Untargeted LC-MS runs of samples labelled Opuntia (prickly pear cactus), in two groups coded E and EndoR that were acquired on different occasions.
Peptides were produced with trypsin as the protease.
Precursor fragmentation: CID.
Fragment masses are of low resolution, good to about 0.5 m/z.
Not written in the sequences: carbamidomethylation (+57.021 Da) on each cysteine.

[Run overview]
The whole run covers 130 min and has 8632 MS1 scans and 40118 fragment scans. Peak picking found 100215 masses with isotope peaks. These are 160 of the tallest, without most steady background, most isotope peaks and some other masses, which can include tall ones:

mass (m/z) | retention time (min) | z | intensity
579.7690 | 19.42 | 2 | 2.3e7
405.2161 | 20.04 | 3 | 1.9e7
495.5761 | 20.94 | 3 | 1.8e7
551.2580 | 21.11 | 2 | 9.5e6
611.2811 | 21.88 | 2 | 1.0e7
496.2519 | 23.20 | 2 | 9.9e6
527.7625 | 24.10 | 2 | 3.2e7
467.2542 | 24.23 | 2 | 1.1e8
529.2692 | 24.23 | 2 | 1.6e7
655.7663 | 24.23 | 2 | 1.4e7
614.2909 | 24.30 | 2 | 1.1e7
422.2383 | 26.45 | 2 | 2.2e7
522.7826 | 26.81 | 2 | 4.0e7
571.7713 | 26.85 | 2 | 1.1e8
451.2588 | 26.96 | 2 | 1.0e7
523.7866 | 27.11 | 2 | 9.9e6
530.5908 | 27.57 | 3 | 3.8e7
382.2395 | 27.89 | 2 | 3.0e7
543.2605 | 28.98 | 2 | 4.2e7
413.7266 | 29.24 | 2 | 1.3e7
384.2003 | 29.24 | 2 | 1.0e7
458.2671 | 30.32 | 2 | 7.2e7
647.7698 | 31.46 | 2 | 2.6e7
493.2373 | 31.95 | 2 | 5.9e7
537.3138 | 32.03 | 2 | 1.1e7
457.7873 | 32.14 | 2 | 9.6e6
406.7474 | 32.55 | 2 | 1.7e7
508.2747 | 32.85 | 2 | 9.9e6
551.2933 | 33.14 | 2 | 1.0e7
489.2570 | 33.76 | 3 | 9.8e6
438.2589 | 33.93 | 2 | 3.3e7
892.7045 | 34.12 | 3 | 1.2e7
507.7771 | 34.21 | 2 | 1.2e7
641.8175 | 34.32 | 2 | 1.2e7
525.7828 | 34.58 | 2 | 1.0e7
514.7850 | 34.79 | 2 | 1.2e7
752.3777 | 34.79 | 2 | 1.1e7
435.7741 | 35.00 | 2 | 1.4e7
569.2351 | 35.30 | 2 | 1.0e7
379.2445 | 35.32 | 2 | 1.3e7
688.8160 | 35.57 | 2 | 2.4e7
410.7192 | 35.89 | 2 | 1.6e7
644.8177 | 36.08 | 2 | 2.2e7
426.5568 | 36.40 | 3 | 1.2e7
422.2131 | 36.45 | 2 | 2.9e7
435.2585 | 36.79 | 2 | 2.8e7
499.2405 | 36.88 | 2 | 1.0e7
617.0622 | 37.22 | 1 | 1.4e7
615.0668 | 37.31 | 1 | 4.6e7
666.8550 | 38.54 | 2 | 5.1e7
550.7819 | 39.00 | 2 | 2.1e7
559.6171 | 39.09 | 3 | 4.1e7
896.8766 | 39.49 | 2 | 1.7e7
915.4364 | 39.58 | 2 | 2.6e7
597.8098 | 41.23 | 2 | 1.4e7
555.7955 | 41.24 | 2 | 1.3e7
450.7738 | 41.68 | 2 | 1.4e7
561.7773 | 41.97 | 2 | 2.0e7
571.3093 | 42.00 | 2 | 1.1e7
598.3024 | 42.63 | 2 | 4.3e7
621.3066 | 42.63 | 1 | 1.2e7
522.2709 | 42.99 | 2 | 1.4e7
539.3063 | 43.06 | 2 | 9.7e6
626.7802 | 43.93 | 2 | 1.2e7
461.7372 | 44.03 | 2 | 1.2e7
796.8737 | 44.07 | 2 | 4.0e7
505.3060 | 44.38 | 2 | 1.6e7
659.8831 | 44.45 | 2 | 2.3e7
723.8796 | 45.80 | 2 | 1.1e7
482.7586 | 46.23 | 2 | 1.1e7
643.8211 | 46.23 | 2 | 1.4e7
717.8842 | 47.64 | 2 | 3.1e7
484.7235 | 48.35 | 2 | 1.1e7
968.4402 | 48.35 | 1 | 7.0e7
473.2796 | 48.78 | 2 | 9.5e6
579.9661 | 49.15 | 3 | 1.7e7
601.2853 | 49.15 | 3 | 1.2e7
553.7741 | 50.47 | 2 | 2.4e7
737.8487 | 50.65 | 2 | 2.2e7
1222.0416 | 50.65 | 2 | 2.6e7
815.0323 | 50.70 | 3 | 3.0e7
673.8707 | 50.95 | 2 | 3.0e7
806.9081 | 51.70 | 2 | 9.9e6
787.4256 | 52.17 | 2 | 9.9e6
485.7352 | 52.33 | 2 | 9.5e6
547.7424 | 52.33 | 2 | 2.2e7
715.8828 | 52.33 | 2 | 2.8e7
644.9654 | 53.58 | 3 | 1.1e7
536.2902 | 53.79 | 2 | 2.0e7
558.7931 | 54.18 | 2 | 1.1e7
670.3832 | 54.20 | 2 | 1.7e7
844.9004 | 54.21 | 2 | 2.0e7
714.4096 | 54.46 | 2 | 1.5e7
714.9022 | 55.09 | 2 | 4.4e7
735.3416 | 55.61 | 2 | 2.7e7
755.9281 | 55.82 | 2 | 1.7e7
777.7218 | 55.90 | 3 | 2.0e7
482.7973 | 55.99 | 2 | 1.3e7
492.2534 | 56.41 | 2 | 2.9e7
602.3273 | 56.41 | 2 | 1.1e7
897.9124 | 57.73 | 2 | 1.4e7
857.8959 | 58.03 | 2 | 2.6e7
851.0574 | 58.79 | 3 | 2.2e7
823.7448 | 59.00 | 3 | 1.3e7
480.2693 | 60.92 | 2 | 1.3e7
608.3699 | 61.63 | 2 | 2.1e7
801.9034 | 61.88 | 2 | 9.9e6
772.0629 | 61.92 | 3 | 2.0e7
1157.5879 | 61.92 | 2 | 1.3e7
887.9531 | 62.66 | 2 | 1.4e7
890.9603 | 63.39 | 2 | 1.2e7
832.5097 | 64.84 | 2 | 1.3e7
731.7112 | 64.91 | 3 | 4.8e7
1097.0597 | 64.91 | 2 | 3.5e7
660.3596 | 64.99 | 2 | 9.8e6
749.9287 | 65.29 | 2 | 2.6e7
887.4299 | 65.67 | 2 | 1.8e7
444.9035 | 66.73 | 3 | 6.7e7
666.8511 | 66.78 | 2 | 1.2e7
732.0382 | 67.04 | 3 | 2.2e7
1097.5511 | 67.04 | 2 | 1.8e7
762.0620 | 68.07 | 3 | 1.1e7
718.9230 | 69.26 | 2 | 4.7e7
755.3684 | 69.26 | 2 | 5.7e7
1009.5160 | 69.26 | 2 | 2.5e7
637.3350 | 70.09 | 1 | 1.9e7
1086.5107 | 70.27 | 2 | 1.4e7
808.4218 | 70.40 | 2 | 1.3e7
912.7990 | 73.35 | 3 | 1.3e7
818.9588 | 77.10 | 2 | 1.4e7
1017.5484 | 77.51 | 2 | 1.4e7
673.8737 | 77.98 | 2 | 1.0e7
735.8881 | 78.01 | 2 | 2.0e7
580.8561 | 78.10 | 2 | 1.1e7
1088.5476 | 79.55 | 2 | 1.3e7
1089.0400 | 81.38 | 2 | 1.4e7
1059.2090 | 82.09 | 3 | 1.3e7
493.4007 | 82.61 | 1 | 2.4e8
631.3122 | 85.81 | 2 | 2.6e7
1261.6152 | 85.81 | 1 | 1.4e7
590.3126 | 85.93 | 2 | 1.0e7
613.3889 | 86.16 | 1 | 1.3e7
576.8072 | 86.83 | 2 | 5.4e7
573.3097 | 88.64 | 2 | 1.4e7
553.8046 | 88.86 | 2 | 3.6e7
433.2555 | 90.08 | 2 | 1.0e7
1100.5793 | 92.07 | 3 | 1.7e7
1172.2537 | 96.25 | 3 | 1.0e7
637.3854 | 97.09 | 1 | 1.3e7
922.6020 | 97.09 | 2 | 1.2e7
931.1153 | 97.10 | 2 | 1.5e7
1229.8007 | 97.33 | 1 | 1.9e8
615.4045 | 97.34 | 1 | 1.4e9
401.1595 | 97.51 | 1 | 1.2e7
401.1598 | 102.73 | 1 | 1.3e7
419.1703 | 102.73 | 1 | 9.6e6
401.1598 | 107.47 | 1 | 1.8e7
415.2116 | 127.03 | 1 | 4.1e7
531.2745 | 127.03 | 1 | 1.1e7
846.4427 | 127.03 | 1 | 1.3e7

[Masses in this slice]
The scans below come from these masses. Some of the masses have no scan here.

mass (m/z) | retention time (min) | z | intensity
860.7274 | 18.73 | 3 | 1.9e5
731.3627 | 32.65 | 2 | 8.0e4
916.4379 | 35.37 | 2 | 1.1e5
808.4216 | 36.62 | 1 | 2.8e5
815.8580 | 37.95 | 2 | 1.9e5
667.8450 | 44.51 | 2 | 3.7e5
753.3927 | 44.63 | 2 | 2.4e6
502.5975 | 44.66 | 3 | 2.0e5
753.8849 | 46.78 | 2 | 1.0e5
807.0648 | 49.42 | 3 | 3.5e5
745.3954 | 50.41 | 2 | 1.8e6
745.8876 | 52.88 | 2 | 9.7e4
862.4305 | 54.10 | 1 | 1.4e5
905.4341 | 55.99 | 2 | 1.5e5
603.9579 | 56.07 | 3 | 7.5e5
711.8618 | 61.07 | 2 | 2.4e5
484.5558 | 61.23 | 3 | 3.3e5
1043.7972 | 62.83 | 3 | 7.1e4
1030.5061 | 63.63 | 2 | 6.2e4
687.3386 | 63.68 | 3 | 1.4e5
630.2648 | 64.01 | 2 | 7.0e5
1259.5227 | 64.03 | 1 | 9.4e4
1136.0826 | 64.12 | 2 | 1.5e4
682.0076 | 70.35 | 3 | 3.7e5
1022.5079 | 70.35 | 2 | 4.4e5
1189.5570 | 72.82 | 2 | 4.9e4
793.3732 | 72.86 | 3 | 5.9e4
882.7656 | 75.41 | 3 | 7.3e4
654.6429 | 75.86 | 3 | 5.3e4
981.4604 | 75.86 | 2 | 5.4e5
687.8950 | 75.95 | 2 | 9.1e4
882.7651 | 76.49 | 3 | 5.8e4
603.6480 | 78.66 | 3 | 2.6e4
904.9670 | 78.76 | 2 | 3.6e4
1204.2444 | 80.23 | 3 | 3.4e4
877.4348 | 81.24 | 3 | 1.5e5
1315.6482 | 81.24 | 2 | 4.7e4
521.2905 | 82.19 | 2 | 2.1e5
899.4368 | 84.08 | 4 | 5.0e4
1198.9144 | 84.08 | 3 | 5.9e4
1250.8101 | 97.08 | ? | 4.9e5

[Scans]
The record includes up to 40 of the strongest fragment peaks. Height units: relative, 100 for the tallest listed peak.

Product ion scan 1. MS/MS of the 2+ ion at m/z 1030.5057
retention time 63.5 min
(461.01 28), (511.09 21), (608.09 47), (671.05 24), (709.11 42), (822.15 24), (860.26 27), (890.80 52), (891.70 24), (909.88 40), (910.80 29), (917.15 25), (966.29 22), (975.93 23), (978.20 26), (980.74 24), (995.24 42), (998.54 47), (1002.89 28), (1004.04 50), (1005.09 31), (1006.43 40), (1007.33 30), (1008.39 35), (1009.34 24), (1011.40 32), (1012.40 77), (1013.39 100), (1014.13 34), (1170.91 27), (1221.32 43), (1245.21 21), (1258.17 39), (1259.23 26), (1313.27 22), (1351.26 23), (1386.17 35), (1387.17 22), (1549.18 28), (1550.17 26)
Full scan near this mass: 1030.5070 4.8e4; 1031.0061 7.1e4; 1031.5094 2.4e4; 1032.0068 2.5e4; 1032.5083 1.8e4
Peaks accounted for:
461.01	y4
608.09	y5 +F
709.11	y6 +T
822.15	y7 +L
1258.17	y11
1386.17	y12 +Q
860.26	y15^2 +GLY
909.88	y16^2 +V
966.29	y17^2 +L
511.09	b6
917.15	b9 +YQD
1004.04	b10 +S
1351.26	b13 +SM[+15.9949]L
1221.32	b12-NH3
1005.09	b10 M+1
1259.23	y11 M+1
1387.17	y12 M+1
Ranking:
  GALVGLYQDSSM[+15.9949]LTFEGQK	99%

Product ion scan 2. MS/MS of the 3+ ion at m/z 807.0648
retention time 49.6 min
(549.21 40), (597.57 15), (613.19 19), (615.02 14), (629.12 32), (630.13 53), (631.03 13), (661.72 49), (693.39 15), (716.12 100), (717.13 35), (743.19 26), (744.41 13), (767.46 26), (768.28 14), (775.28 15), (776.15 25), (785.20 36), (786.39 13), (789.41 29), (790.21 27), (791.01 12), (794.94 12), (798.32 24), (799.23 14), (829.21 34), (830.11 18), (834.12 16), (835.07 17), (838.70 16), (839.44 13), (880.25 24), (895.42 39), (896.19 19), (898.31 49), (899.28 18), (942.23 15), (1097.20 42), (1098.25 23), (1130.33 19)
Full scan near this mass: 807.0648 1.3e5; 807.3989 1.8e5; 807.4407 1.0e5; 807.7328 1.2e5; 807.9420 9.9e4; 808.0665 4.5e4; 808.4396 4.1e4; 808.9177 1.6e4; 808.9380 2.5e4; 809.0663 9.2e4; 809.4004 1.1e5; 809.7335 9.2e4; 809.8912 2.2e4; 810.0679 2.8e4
Peaks accounted for:
629.12	y13^2
895.42	b16^2
693.39	y14^2 or a6
Ranking:
  GYELEEIAEQEKDAALGNGGLGR	45%
  another sequence or form	55%

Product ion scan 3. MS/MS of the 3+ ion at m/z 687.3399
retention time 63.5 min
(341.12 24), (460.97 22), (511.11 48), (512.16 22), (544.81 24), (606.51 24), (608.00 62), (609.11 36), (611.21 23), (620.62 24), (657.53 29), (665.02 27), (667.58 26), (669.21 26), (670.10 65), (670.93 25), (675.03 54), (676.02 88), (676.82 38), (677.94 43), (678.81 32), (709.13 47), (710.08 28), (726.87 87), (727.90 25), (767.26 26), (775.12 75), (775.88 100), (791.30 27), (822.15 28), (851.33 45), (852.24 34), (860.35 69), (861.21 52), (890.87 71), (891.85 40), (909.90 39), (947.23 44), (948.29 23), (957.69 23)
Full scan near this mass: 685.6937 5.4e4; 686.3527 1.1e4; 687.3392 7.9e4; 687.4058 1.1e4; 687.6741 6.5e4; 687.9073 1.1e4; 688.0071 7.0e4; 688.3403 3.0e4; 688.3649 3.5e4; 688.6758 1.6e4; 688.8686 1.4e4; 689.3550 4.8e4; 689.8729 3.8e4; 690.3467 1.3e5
The same neutral mass as scan 1, at another charge and at about the same time. The peaks in common include scan 1's b6, y4, y5, y6, y7, y15^2 and y16^2.
Peaks accounted for:
460.97	y4
608.00	y5 +F
709.13	y6 +T
822.15	y7 +L
775.12	y13^2
860.35	y15^2 +GL
909.90	y16^2 +V
341.12	b4
511.11	b6 +GL
676.02	b13^2
726.87	b14^2 +T
620.62	y11-H2O^2
791.30	b15-H2O^2
512.16	b6 M+1
710.08	y6 M+1
Ranking:
  GALVGLYQDSSM[+15.9949]LTFEGQK	90%

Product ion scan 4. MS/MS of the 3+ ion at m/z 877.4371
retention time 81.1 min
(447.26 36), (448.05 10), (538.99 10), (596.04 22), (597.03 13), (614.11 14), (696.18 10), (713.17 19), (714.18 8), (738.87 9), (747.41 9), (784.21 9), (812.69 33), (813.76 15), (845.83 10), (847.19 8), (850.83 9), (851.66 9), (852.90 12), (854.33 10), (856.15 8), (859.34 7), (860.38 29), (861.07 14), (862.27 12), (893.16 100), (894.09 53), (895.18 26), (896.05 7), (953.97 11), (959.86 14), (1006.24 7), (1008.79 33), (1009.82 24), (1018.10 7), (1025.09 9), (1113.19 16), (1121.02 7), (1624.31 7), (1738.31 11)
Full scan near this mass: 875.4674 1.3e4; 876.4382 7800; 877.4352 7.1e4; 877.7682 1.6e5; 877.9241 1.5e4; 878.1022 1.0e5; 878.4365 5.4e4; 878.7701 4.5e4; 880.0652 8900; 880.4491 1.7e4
Peaks accounted for:
538.99	y4
596.04	y5 +G
893.16	y8 +PTV
447.26	y8^2
1006.24	y9 +I
1008.79	y19^2
614.11	b6
713.17	b7 +V
784.21	b8 +A
747.41	b15^2
1624.31	b16 +M
812.69	b16^2
1018.10	b20^2
696.18	b7-NH3
860.38	b17-H2O^2
714.18	b7 M+1
894.09	y8 M+1
Ranking:
  TSLVNVVATGGYSEDMIPTVGFNMK	90%

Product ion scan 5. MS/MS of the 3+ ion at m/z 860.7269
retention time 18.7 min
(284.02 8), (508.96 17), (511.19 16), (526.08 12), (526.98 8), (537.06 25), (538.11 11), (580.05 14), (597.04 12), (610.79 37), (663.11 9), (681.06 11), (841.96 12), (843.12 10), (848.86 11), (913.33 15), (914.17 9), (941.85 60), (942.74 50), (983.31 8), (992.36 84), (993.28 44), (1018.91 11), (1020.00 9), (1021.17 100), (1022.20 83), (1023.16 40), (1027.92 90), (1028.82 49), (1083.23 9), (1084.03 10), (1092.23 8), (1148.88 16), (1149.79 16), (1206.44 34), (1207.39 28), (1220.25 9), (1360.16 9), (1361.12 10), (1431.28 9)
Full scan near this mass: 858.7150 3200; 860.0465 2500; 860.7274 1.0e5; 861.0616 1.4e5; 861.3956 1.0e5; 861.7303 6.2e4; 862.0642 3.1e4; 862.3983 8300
Peaks accounted for:
537.06	y5
1021.17	y10
511.19	y10^2
1220.25	y12 +AK
610.79	y12^2
913.33	y19^2
941.85	y20^2 +G
992.36	y21^2 +T
1027.92	y22^2 +A
1092.23	y23^2 +Q
1148.88	y24^2 +N
1206.44	y25^2 +D
284.02	b3 +PAD
526.08	b5 +NQ
597.04	b6 +A
1360.16	b15
1431.28	b16 +A
983.31	y21-H2O^2
1018.91	y22-H2O^2
508.96	b5-NH3
681.06	b7-NH3 or b15^2
538.11	y5 M+1
Ranking:
  PADNQATGSGSTASDAKPSGQDTSTTK	90%

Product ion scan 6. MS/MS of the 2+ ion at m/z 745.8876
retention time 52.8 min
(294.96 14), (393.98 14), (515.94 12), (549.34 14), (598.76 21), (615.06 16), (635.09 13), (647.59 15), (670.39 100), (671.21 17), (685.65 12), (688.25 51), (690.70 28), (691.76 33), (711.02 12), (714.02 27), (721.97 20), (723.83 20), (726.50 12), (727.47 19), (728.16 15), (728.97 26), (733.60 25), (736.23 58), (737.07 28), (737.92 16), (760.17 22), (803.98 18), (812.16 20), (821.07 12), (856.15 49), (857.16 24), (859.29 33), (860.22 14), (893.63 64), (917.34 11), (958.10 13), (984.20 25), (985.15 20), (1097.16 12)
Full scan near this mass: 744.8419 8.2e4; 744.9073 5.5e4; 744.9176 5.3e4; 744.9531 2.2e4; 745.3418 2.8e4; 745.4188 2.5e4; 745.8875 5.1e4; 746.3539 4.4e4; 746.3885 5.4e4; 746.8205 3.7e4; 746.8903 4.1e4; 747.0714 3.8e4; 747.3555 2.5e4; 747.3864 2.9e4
Peaks accounted for:
670.39	y6
856.15	y8 +GE
984.20	y9 +Q
1097.16	y10 +I
549.34	y10^2
598.76	y11^2 +V
294.96	b2 +YM
393.98	b3 +V
635.09	b5 +IQ
821.07	b7 +GE
671.21	y6 M+1
857.16	y8 M+1
Ranking:
  YMVIQGEPN[+0.9840]AVIR	60%
  another sequence or form	40%

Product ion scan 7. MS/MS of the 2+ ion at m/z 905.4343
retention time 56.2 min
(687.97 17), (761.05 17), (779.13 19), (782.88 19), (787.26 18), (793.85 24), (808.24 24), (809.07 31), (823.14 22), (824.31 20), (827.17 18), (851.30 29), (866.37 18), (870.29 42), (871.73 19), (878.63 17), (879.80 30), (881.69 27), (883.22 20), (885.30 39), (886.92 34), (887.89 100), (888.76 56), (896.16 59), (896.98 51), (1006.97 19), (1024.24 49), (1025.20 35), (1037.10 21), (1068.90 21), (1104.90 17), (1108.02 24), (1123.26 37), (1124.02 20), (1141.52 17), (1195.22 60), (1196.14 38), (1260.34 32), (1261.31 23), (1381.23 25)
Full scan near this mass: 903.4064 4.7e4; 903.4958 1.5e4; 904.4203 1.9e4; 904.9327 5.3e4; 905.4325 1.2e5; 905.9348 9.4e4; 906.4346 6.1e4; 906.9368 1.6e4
Peaks accounted for:
808.24	y7
1024.24	y9 +TD
1123.26	y10 +V
1260.34	y11 +H
886.92	b7
896.16	p-H2O^2
1025.20	y9 M+1
1261.31	y11 M+1
Ranking:
  ECFLHVTDLAQYGTR	90%

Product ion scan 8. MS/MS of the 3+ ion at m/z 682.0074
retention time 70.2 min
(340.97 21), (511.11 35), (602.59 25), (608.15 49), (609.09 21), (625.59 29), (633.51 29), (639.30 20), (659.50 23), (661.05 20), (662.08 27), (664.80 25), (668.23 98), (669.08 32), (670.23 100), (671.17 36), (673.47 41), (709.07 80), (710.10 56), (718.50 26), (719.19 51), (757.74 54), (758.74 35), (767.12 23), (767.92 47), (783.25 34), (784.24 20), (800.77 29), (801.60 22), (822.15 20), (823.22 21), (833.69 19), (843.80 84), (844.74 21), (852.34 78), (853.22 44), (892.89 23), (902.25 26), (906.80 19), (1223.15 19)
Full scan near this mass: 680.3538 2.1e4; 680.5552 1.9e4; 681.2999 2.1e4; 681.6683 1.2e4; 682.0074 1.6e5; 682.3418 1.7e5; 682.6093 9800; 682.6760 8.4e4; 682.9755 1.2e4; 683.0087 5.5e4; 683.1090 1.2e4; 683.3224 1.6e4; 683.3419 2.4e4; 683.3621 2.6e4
Relative to scan 1, this peptide measures about 16.00 Da lighter. Shared peaks include that scan's b6, y5, y6 and y7. Shifted by that mass, divided by the ion's charge: scan 1's y15^2 to 852.34, y16^2 to 902.25.
Peaks accounted for:
608.15	y5
709.07	y6 +T
822.15	y7 +L
767.12	y13^2
852.34	y15^2 +GL
902.25	y16^2 +V
340.97	b4
511.11	b6 +GL
668.23	b13^2
719.19	b14^2 +T
892.89	y16-H2O^2
602.59	b12-H2O^2
783.25	b15-H2O^2
609.09	y5 M+1
Ranking:
  GALVGLYQDSSMLTFEGQK	90%

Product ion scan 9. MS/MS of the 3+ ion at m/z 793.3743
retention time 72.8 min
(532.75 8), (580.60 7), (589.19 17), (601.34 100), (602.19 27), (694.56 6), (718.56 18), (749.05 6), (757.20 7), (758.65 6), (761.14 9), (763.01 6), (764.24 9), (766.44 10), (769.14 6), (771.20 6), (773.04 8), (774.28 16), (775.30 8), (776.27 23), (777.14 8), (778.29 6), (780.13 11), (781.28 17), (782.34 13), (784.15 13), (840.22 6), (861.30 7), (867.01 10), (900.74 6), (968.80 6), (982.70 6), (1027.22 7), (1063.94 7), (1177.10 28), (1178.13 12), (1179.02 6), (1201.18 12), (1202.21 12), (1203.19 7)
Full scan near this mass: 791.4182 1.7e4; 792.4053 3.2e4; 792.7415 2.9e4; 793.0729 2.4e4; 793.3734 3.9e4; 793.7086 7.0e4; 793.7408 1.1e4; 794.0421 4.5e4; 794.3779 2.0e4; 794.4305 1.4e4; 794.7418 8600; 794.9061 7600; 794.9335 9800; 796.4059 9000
Peaks accounted for:
761.14	y7
1201.18	y11
601.34	y11^2
773.04	b7
1177.10	b10 +QYL
589.19	b10^2
1178.13	b10 M+1
Ranking:
  EEPNTSDQYLPPFVIVDDN[+0.9840]GK	30%
  another sequence or form	70%

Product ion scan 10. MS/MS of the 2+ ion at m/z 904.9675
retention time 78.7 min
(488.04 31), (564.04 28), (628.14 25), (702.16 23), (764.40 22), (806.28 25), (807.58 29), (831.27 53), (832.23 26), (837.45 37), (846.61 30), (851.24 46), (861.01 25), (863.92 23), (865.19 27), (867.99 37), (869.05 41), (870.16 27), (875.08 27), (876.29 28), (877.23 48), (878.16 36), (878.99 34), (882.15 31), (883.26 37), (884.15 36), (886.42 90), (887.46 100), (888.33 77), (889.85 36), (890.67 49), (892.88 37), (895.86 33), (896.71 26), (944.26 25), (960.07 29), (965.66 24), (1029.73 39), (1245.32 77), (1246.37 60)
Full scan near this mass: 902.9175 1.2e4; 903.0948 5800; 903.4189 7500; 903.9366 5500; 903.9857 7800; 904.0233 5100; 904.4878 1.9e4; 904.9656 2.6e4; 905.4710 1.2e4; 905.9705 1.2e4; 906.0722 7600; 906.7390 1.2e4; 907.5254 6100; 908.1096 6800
Peaks accounted for:
488.04	y5
702.16	y7 +TI
831.27	y8 +E
944.26	y9 +L
1245.32	y12 +EAT
564.04	b5
764.40	b7 +EA
865.19	b8 +T
895.86	p-H2O^2
832.23	y8 M+1
1246.37	y12 M+1
Ranking:
  TDAIYEATLETIANVGK	90%

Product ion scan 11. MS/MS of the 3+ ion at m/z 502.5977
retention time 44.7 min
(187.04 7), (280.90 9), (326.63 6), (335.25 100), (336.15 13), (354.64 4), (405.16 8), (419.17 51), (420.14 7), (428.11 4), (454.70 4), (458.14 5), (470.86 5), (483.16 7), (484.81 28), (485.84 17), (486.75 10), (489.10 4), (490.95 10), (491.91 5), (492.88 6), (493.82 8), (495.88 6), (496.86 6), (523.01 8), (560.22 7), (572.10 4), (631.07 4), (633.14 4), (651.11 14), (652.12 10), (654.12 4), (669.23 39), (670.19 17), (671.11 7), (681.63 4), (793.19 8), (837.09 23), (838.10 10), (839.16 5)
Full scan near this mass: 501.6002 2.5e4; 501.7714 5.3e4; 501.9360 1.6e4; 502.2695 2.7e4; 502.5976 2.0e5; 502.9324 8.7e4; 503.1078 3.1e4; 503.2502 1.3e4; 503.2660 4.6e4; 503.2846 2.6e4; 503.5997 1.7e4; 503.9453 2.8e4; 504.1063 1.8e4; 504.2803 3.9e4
Peaks accounted for:
458.14	y4
572.10	y5 +N
669.23	y6 +P
335.25	y6^2
428.11	y8^2 +GE
523.01	b4
651.11	b5 +Q
354.64	b6^2 +G
837.09	b7 +E
419.17	b7^2
560.22	b10^2 +PNA
633.14	b5-H2O
670.19	y6 M+1
838.10	b7 M+1
Ranking:
  YM[+15.9949]VIQGEPNAVIR	90%

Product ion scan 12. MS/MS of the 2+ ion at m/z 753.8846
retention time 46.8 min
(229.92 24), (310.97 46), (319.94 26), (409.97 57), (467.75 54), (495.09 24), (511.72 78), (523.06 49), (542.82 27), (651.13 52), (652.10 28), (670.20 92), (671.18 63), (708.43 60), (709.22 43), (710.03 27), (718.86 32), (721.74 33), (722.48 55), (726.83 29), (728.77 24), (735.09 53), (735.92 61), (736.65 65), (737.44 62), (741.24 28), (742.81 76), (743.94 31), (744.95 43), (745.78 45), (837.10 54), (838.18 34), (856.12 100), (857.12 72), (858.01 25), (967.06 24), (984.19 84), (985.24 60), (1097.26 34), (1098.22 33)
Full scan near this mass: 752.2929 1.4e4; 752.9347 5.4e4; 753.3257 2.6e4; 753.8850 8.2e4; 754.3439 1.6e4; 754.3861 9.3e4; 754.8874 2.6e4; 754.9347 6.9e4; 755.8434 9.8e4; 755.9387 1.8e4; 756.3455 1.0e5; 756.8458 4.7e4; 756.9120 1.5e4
Against scan 11, the neutral mass is about 0.98 Da heavier. The peaks in common include scan 11's b4, b5 and b7.
Peaks accounted for:
670.20	y6
856.12	y8 +GE
984.19	y9 +Q
1097.26	y10 +I
310.97	b2 +YM[+15.9949]
409.97	b3 +V
523.06	b4 +I
651.13	b5 +Q
837.10	b7 +GE
495.09	a4
744.95	p-H2O^2
652.10	b5 M+1
838.18	b7 M+1
985.24	y9 M+1
Ranking:
  YM[+15.9949]VIQGEPN[+0.9840]AVIR	90%

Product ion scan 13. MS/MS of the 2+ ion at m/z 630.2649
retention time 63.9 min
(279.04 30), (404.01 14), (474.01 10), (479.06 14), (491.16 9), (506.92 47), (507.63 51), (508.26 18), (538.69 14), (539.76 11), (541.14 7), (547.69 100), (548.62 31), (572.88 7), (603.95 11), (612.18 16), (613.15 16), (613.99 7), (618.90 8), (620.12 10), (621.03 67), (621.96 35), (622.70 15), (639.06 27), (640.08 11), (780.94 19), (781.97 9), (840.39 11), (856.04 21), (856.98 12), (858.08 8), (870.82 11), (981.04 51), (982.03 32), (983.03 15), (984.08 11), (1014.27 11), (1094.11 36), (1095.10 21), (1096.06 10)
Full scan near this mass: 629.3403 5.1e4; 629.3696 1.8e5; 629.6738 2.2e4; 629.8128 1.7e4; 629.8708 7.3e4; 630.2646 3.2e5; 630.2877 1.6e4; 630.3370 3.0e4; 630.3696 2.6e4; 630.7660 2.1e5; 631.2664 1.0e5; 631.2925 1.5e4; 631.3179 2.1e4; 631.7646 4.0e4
Peaks accounted for:
279.04	y2 +LF
479.06	y4 +SI
639.06	y5 +C
856.04	y7 +GC
404.01	b4
780.94	b7 +GCC
981.04	b9 +SI
1094.11	b10 +L
603.95	b6-NH3
640.08	y5 M+1
781.97	b7 M+1
856.98	y7 M+1
982.03	b9 M+1
1095.10	b10 M+1
Ranking:
  GSMQGCCSILF	99%

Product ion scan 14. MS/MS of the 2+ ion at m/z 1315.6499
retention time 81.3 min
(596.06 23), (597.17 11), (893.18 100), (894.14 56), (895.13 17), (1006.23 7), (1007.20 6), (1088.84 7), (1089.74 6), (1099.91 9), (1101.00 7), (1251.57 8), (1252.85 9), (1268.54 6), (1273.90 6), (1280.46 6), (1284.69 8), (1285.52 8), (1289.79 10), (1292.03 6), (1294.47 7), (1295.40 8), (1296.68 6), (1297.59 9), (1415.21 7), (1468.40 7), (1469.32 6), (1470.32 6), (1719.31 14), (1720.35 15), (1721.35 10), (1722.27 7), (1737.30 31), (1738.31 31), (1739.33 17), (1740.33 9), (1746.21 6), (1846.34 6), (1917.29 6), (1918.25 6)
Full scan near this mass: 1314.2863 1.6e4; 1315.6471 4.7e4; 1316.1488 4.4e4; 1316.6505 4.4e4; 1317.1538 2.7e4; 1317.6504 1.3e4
The same neutral mass as scan 4, at another charge and at about the same time. Recurring here: scan 4's y5, y8 and y9.
Peaks accounted for:
596.06	y5
893.18	y8 +PTV
1006.23	y9 +I
1468.40	y13
894.14	y8 M+1
1007.20	y9 M+1
1469.32	y13 M+1
Ranking:
  TSLVNVVATGGYSEDMIPTVGFNMK	90%

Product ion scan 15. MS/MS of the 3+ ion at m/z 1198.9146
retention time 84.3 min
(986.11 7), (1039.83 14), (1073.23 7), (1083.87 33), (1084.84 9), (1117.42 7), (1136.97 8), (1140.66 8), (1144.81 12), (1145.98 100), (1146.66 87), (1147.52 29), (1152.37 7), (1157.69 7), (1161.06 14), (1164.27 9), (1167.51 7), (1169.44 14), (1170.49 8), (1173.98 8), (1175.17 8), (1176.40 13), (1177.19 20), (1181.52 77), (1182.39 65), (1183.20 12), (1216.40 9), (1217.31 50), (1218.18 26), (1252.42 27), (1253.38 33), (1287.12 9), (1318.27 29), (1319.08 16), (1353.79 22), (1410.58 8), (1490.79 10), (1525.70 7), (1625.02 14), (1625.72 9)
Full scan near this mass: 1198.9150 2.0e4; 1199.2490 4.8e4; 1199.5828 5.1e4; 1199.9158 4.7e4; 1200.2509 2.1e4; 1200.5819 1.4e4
Peaks accounted for:
1145.98	y20^2
1181.52	y21^2 +A
1217.31	y22^2 +A
1318.27	y24^2 +MA
1353.79	y25^2 +A
1410.58	y26^2 +L
1525.70	y28^2 +AC
1625.02	y30^2 +PT
1083.87	y30^3
1117.42	y31^3 +T
Ranking:
  SASTPTACLAMAAAPDNVNSVLNVIANMQQQNHR	90%

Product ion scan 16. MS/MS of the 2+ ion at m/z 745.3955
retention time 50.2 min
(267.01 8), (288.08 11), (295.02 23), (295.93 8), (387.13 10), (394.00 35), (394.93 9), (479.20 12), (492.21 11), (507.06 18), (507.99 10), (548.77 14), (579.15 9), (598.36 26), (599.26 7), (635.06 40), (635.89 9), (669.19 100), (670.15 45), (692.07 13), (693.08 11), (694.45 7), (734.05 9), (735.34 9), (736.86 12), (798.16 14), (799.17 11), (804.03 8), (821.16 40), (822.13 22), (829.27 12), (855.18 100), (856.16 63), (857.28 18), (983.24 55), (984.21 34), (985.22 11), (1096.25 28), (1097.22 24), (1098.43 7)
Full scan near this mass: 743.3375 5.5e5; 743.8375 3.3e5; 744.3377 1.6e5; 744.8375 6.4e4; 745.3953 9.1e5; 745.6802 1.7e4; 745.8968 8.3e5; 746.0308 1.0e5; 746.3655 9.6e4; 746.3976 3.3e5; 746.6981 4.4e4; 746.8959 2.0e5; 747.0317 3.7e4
Compared with scan 11, the neutral mass is about 15.99 Da lighter. Recurring here: that scan's y6. Moved by the same mass: that scan's b4 to 507.06, b5 to 635.06, b7 to 821.16.
Peaks accounted for:
288.08	y2 +IR
387.13	y3 +V
669.19	y6 +PNA
798.16	y7 +E
855.18	y8 +G
983.24	y9 +Q
492.21	y9^2
1096.25	y10 +I
548.77	y10^2
598.36	y11^2 +V
295.02	b2 +YM
394.00	b3 +V
507.06	b4 +I
635.06	b5 +Q
692.07	b6 +G
821.16	b7 +E
804.03	b7-NH3
267.01	a2
394.93	b3 M+1
635.89	b5 M+1
670.15	y6 M+1
822.13	b7 M+1
856.16	y8 M+1
984.21	y9 M+1
1097.22	y10 M+1
Ranking:
  YMVIQGEPNAVIR	99%

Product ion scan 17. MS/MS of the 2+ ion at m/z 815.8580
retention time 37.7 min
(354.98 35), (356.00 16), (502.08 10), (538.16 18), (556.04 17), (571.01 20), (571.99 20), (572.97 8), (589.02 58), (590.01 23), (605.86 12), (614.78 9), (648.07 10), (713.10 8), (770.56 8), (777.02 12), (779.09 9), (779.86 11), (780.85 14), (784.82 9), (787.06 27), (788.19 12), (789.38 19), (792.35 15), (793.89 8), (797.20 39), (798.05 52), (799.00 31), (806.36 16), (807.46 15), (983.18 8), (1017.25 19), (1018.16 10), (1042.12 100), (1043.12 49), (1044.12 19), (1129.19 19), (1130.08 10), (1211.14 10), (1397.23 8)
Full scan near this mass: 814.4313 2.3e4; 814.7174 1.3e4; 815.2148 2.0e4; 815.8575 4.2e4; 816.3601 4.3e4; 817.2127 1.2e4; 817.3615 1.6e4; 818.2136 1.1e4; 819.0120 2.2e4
Peaks accounted for:
648.07	y6
777.02	y7 +E
1042.12	y10 +PPA
1129.19	y11 +S
502.08	b5
589.02	b6 +S
983.18	b10
1211.14	b12 +EV
1397.23	b14 +DA
571.01	b6-H2O
590.01	b6 M+1
1043.12	y10 M+1
1130.08	y11 M+1
Ranking:
  DVSEASPPAEEVDASQ	90%

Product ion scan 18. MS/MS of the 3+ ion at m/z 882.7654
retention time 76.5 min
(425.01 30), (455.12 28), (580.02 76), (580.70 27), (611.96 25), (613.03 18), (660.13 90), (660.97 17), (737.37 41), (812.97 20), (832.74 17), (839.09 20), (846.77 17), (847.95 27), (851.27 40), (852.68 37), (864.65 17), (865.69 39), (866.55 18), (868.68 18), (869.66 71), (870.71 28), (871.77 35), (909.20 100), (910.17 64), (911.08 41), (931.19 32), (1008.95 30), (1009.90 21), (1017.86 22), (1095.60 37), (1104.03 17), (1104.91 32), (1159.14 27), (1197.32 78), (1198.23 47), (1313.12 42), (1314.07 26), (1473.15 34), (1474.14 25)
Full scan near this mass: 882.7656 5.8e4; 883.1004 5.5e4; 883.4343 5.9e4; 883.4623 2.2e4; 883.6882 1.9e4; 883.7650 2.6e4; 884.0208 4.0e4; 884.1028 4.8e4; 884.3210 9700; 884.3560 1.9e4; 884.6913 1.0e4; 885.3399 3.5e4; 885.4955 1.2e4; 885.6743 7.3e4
Compared with scan 4, the neutral mass is about 15.98 Da heavier. Recurring here: that scan's b16^2 and b20^2. Moved by the same mass, divided by the ion's charge: that scan's y8^2 to 455.12.
Peaks accounted for:
455.12	y8^2
852.68	y15^2
812.97	b16^2
869.66	b17^2 +I
1017.86	b20^2 +PTV
909.20	b18-H2O^2 or y8
1008.95	b20-H2O^2 or y19-NH3^2
Ranking:
  TSLVNVVATGGYSEDMIPTVGFNM[+15.9949]K	60%
  another sequence or form	40%

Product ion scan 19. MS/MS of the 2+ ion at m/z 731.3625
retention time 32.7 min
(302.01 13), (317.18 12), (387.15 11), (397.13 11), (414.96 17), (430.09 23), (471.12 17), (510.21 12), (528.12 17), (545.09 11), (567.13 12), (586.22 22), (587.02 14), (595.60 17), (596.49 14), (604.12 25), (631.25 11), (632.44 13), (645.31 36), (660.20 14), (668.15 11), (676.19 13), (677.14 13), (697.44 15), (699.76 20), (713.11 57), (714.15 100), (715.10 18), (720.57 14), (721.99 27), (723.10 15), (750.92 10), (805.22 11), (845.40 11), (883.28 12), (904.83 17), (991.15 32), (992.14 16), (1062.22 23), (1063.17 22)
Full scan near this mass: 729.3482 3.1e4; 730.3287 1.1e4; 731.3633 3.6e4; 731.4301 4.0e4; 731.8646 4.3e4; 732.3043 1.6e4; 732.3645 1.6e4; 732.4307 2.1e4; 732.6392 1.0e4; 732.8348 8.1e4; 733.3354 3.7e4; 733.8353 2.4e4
Peaks accounted for:
387.15	y3 +IVR
676.19	y6 +DSS
805.22	y7 +E
991.15	y9 +DA
1062.22	y10 +A
595.60	y11^2 +Q
645.31	y12^2 +V
471.12	b5
586.22	b6 +D
883.28	b9-H2O
992.14	y9 M+1
Ranking:
  TAVQADAEDSSIVR	99%

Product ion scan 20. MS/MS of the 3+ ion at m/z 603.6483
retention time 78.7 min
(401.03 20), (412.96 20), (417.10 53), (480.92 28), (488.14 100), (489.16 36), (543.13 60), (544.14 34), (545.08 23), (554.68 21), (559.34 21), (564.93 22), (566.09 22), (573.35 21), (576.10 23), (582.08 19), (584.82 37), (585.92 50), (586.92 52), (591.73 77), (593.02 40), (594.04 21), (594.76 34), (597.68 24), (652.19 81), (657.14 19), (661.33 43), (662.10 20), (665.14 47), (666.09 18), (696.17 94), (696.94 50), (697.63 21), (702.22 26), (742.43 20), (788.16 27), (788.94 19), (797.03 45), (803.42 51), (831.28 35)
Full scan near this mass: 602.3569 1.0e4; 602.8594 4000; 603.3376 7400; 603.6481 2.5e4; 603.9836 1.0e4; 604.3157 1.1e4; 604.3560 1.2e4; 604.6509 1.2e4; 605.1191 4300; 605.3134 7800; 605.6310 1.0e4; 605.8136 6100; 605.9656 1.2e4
Same neutral mass as scan 10, in a different charge state and at about the same time. The peaks in common include scan 10's y5, y7 and y8.
Peaks accounted for:
417.10	y4
488.14	y5 +A
702.22	y7 +TI
831.28	y8 +E
797.03	y15^2
401.03	b4
661.33	b12^2
803.42	b15^2 +ANV
597.68	p-H2O^3
489.16	y5 M+1
Ranking:
  TDAIYEATLETIANVGK	90%

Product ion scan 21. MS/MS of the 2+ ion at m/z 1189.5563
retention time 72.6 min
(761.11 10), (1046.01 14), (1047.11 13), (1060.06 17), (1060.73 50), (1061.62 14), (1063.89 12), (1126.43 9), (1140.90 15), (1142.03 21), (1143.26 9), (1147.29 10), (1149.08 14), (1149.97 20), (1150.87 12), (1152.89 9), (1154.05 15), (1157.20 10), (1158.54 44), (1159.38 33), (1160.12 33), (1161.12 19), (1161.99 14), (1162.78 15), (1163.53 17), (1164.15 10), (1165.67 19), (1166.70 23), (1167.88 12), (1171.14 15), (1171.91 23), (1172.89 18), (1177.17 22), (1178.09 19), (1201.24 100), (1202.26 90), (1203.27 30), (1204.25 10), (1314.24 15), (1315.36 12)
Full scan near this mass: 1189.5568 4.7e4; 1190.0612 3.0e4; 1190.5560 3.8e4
Peaks accounted for:
761.11	y7
1201.24	y11
1314.24	y12 +L
1060.73	y19^2
1177.17	b10
1046.01	b9-H2O
1178.09	b10 M+1
1202.26	y11 M+1
1315.36	y12 M+1
Ranking:
  EEPNTSDQYLPPFVIVDDN[+0.9840]GK	50%
  another sequence or form	50%

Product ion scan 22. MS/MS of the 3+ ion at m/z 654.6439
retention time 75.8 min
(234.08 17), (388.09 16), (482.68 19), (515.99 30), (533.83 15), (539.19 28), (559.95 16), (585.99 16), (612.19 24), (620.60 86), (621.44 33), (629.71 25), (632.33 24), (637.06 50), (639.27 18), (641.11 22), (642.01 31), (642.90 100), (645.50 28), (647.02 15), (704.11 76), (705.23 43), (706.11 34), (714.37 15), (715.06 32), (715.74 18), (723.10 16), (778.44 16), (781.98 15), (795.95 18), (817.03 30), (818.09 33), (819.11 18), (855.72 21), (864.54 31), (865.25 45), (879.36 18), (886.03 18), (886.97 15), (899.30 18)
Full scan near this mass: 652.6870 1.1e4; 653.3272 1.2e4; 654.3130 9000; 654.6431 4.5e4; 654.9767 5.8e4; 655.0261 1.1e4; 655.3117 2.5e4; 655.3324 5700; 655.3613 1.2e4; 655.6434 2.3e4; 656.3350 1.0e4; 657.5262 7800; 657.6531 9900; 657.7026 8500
Peaks accounted for:
234.08	y2 +SK
704.11	y6
817.03	y7 +L
641.11	y11^2
715.06	y12^2 +F
778.44	y13^2 +Q
533.83	b4
795.95	b6 +FD
629.71	b10^2
865.25	b14^2
515.99	b4-H2O
620.60	b10-H2O^2
855.72	b14-H2O^2
899.30	b15-H2O^2
705.23	y6 M+1
Ranking:
  EYLQFDFDSLDQNLSK	90%

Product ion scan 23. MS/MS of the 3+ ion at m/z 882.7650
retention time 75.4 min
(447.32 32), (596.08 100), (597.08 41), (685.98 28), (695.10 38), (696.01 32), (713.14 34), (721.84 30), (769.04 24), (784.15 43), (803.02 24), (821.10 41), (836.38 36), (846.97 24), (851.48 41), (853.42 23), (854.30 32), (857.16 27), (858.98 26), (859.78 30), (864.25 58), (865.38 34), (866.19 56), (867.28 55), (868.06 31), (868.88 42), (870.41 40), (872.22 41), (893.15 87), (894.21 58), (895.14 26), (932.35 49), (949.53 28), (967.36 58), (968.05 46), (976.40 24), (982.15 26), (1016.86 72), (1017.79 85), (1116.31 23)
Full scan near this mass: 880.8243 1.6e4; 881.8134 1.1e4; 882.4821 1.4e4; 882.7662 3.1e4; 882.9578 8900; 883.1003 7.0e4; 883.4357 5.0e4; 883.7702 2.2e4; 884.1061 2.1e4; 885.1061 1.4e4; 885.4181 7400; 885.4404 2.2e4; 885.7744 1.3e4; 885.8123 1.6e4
Against scan 4, this peptide measures about 15.98 Da heavier. Shared peaks include that scan's b7, b8, y5 and y8. Moved by the same mass, divided by the ion's charge: that scan's b16^2 to 821.10, y19^2 to 1016.86.
Peaks accounted for:
596.08	y5
695.10	y6 +V
893.15	y8 +PT
967.36	y18^2
1016.86	y19^2 +V
713.14	b7
784.15	b8 +A
821.10	b16^2
976.40	b19^2 +IPT
597.08	y5 M+1
894.21	y8 M+1
Ranking:
  TSLVNVVATGGYSEDM[+15.9949]IPTVGFNMK	90%

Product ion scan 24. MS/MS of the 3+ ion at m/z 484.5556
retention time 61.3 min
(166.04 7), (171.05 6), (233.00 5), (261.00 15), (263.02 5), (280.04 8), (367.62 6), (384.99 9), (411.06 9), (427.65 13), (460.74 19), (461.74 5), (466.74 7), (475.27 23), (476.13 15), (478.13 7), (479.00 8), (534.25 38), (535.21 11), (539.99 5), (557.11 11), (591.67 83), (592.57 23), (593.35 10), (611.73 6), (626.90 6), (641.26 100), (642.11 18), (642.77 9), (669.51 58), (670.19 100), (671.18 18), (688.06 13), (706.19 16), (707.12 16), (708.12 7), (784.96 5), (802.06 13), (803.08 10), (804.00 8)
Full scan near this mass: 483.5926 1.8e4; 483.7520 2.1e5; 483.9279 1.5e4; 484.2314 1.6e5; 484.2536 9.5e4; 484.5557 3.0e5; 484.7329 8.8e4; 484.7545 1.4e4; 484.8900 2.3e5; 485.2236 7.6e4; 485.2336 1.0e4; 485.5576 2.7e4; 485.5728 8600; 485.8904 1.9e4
Peaks accounted for:
367.62	y5^2
460.74	y6^2 +W
534.25	y7^2 +F
591.67	y8^2 +D
641.26	y9^2 +V
670.19	y10^2 +G
171.05	b2 +LG
Ranking:
  LGVDFWCFHDR	99%

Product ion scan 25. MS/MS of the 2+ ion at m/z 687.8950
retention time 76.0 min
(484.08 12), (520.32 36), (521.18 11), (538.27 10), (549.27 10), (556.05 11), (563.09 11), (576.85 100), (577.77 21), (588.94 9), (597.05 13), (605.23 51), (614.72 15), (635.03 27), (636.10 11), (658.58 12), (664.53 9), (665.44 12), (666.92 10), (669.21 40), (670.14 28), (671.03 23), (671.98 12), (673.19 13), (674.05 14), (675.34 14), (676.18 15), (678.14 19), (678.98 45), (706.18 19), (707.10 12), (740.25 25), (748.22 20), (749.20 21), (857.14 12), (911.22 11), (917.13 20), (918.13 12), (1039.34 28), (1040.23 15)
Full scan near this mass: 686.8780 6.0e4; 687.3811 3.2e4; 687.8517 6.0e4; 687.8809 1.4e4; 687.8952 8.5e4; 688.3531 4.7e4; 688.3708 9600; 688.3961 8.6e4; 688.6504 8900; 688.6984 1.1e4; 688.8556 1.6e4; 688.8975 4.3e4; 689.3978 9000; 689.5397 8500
Peaks accounted for:
635.03	y6
706.18	y7 +A
556.05	b6
669.21	b7 +I
740.25	b8 +A
1039.34	b11 +PMA
520.32	b11^2
576.85	b12^2 +I
605.23	b13^2 +G
678.98	p-H2O^2
636.10	y6 M+1
1040.23	b11 M+1
Ranking:
  KGSIGIIAPMAIGF	99%

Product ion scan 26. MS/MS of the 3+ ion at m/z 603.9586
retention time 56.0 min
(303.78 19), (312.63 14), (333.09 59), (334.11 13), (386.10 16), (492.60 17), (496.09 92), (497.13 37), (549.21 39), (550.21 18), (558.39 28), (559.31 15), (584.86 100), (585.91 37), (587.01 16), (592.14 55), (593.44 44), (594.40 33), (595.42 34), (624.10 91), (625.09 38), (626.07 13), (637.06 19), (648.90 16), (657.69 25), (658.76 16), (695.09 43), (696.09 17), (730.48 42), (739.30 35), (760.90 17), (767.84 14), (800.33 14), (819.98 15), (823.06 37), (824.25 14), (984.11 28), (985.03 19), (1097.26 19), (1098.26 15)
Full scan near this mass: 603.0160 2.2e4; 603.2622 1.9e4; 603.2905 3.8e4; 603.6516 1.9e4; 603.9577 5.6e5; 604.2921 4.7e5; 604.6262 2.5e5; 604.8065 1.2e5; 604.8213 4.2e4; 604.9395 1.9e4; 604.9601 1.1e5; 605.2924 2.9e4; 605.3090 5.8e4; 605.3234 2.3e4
Peaks accounted for:
333.09	y3 +GTR
496.09	y4 +Y
624.10	y5 +Q
312.63	y5^2
695.09	y6 +A
760.90	y13^2
558.39	b9^2
593.44	b10^2 +A
657.69	b11^2 +Q
739.30	b12^2 +Y
767.84	b13^2 +G
492.60	b8-H2O^2
549.21	b9-H2O^2
584.86	b10-H2O^2
648.90	b11-H2O^2
497.13	y4 M+1
625.09	y5 M+1
696.09	y6 M+1
Ranking:
  ECFLHVTDLAQYGTR	99%

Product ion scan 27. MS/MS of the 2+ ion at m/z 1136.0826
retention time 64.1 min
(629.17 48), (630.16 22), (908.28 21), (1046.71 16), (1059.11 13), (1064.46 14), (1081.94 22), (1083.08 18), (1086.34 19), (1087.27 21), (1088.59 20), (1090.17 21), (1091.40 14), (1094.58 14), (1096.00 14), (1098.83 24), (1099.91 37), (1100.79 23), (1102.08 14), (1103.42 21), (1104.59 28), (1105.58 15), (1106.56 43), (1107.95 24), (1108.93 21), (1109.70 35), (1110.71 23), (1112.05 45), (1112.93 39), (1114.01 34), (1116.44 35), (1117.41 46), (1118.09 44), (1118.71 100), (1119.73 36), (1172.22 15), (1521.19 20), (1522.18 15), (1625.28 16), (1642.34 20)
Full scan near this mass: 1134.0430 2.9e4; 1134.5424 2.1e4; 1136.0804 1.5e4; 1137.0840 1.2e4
Peaks accounted for:
629.17	y7
630.16	y7 M+1
Ranking:
  LNVEPSSCLVIEDSVPGVTAGK	60%
  another sequence or form	40%

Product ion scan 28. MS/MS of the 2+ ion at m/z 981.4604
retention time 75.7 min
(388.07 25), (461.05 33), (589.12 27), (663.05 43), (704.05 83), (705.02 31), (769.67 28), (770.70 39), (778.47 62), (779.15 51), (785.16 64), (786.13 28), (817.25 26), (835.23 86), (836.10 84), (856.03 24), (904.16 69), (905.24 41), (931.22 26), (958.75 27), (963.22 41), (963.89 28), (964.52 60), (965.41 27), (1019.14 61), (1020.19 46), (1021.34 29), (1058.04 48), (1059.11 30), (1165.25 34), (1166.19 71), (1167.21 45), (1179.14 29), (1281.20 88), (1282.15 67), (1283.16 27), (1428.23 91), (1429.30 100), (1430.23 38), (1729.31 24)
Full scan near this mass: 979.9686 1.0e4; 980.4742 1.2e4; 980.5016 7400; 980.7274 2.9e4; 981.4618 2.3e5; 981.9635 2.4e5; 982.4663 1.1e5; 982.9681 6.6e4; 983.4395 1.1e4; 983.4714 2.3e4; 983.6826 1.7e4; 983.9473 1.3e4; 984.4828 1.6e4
Same neutral mass as scan 22, at another charge and at about the same time. Shared peaks include scan 22's y6, y7 and y13^2.
Peaks accounted for:
461.05	y4
589.12	y5 +Q
704.05	y6 +D
817.25	y7 +L
904.16	y8 +S
1019.14	y9 +D
1166.19	y10 +F
1281.20	y11 +D
1428.23	y12 +F
778.47	y13^2 +Q
835.23	y14^2 +L
1058.04	b8
769.67	y13-H2O^2
388.07	b3-H2O
663.05	b5-H2O
705.02	y6 M+1
905.24	y8 M+1
1020.19	y9 M+1
1059.11	b8 M+1
1167.21	y10 M+1
1282.15	y11 M+1
1429.30	y12 M+1
Ranking:
  EYLQFDFDSLDQNLSK	99%

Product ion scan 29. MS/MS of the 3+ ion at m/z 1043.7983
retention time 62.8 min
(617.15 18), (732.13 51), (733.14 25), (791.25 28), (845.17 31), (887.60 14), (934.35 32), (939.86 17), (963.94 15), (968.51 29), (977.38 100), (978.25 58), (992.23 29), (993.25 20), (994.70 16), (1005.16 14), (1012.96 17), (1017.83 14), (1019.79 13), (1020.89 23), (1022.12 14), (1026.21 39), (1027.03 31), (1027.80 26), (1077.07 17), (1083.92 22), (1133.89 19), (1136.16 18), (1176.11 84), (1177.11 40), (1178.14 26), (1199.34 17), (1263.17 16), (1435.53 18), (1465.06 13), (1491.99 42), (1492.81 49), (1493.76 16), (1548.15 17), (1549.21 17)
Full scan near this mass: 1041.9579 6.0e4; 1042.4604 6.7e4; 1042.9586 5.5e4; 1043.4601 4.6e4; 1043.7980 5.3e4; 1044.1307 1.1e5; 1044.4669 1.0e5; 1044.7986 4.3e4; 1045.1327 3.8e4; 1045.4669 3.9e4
Peaks accounted for:
617.15	y5
732.13	y6 +D
845.17	y7 +L
992.23	y8 +F
1136.16	y10 +GS
791.25	y14^2
934.35	y17^2 +GEV
977.38	y18^2 +S
1083.92	y20^2 +LV
963.94	b10
1077.07	b11 +L
1263.17	b13 +VS
939.86	b19^2
1026.21	b21^2 +DG
1199.34	b24^2 +SFL
1435.53	b28^2
1491.99	b29^2 +I
1017.83	y19-H2O^2
1133.89	b23-H2O^2
1176.11	y22^2 or b12
733.14	y6 M+1
993.25	y8 M+1
Ranking:
  AGACSTCAGQLVSGEVDQSDGSFLDDNQIK	90%

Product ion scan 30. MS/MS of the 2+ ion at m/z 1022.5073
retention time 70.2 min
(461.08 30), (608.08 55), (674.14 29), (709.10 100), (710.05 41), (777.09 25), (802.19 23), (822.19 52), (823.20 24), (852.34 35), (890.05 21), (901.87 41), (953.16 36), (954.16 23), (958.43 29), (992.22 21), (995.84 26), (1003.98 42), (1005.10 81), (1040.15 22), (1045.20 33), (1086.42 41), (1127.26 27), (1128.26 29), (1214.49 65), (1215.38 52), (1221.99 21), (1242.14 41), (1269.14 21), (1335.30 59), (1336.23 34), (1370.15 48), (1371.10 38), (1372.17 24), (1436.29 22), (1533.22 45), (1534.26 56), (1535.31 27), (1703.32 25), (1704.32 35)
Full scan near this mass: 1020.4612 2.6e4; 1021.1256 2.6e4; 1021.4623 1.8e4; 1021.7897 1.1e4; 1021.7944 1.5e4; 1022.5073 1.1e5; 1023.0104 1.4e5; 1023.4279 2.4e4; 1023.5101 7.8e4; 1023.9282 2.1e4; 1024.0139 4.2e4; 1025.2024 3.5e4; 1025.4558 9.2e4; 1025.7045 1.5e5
Same neutral mass as scan 8, in a different charge state and at about the same time. The peaks in common include scan 8's y5, y6, y7, y15^2 and y16^2.
Peaks accounted for:
461.08	y4
608.08	y5 +F
709.10	y6 +T
822.19	y7 +L
953.16	y8 +M
1040.15	y9 +S
1127.26	y10 +S
1242.14	y11 +D
1370.15	y12 +Q
1533.22	y13 +Y
1703.32	y15 +GL
852.34	y15^2
901.87	y16^2 +V
958.43	y17^2 +L
674.14	b7
802.19	b8 +Q
1335.30	b13
1436.29	b14 +T
710.05	y6 M+1
823.20	y7 M+1
954.16	y8 M+1
1336.23	b13 M+1
1371.10	y12 M+1
Ranking:
  GALVGLYQDSSMLTFEGQK	99%

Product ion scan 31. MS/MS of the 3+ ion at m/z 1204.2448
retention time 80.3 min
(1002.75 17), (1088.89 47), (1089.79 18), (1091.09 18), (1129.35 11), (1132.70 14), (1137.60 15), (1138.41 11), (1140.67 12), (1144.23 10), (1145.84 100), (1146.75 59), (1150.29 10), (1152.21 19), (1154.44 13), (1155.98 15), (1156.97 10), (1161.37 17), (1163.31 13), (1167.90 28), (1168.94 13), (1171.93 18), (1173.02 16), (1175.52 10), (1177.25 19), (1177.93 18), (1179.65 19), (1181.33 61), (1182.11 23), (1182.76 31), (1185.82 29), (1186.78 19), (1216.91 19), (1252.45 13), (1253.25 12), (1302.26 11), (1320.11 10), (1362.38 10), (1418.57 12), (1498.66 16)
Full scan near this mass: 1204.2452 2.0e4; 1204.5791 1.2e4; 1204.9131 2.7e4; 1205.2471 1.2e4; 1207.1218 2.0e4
Peaks accounted for:
1181.33	y21^2
1418.57	y26^2
1145.84	y20^2 or y32-H2O^3
Ranking:
  SASTPTACLAM[+15.9949]AAAPDNVNSVLNVIANMQQQNHR	60%
  another sequence or form	40%

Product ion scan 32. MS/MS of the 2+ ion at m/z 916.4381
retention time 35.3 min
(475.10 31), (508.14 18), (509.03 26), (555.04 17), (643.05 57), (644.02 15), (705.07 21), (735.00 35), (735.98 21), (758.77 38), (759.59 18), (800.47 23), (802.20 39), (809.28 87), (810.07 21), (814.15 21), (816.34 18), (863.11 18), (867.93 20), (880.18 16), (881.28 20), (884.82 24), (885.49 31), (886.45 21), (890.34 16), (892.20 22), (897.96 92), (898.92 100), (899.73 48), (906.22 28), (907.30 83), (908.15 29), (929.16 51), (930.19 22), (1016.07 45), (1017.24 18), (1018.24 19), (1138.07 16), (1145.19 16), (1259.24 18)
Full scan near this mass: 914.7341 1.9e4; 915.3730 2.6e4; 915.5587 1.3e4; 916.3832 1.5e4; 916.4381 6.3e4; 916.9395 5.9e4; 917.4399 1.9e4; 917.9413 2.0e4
Peaks accounted for:
475.10	y5
643.05	y7 +PA
814.15	y9 +GN
929.16	y10 +N[+0.9840]
1016.07	y11 +S
1259.24	y13 +DQ
758.77	y16^2 +AGE
809.28	y17^2 +T
816.34	b8
1018.24	b10 +SN[+0.9840]
555.04	b6-H2O
907.30	p-H2O^2
644.02	y7 M+1
930.19	y10 M+1
1017.24	y11 M+1
Ranking:
  TLTAGEDQSN[+0.9840]GNPASLAGK	85%
  another sequence or form	15%

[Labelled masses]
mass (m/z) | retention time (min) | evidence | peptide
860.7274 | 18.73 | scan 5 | PADNQATGSGSTASDAKPSGQDTSTTK
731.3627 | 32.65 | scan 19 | TAVQADAEDSSIVR
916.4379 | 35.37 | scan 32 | TLTAGEDQSN[+0.9840]GNPASLAGK
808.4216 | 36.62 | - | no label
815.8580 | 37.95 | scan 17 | DVSEASPPAEEVDASQ
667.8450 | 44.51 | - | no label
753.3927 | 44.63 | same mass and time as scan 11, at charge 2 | YM[+15.9949]VIQGEPNAVIR
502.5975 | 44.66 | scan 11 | YM[+15.9949]VIQGEPNAVIR
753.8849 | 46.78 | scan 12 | YM[+15.9949]VIQGEPN[+0.9840]AVIR
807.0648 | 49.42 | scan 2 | GYELEEIAEQEKDAALGNGGLGR (only a guess)
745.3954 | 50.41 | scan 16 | YMVIQGEPNAVIR
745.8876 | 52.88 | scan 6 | YMVIQGEPN[+0.9840]AVIR (uncertain)
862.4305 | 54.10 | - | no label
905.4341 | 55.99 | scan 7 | ECFLHVTDLAQYGTR
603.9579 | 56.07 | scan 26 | ECFLHVTDLAQYGTR
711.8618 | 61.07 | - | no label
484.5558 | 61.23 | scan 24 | LGVDFWCFHDR
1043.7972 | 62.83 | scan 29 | AGACSTCAGQLVSGEVDQSDGSFLDDNQIK
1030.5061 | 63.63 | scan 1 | GALVGLYQDSSM[+15.9949]LTFEGQK
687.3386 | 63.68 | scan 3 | GALVGLYQDSSM[+15.9949]LTFEGQK
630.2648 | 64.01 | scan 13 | GSMQGCCSILF
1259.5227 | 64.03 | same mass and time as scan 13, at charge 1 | GSMQGCCSILF
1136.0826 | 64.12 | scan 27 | LNVEPSSCLVIEDSVPGVTAGK (uncertain)
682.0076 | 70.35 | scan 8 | GALVGLYQDSSMLTFEGQK
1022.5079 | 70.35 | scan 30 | GALVGLYQDSSMLTFEGQK
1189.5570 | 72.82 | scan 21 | EEPNTSDQYLPPFVIVDDN[+0.9840]GK (only a guess)
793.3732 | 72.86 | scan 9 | EEPNTSDQYLPPFVIVDDN[+0.9840]GK (only a guess)
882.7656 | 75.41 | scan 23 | TSLVNVVATGGYSEDM[+15.9949]IPTVGFNMK
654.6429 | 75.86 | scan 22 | EYLQFDFDSLDQNLSK
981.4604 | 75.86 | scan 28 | EYLQFDFDSLDQNLSK
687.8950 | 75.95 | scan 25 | KGSIGIIAPMAIGF
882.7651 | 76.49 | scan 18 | TSLVNVVATGGYSEDMIPTVGFNM[+15.9949]K (uncertain)
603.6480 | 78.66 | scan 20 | TDAIYEATLETIANVGK
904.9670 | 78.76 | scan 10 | TDAIYEATLETIANVGK
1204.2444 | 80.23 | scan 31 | SASTPTACLAM[+15.9949]AAAPDNVNSVLNVIANMQQQNHR (uncertain)
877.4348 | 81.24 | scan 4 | TSLVNVVATGGYSEDMIPTVGFNMK
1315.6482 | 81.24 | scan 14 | TSLVNVVATGGYSEDMIPTVGFNMK
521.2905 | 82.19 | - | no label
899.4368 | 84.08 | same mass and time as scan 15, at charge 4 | SASTPTACLAMAAAPDNVNSVLNVIANMQQQNHR
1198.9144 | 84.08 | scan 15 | SASTPTACLAMAAAPDNVNSVLNVIANMQQQNHR
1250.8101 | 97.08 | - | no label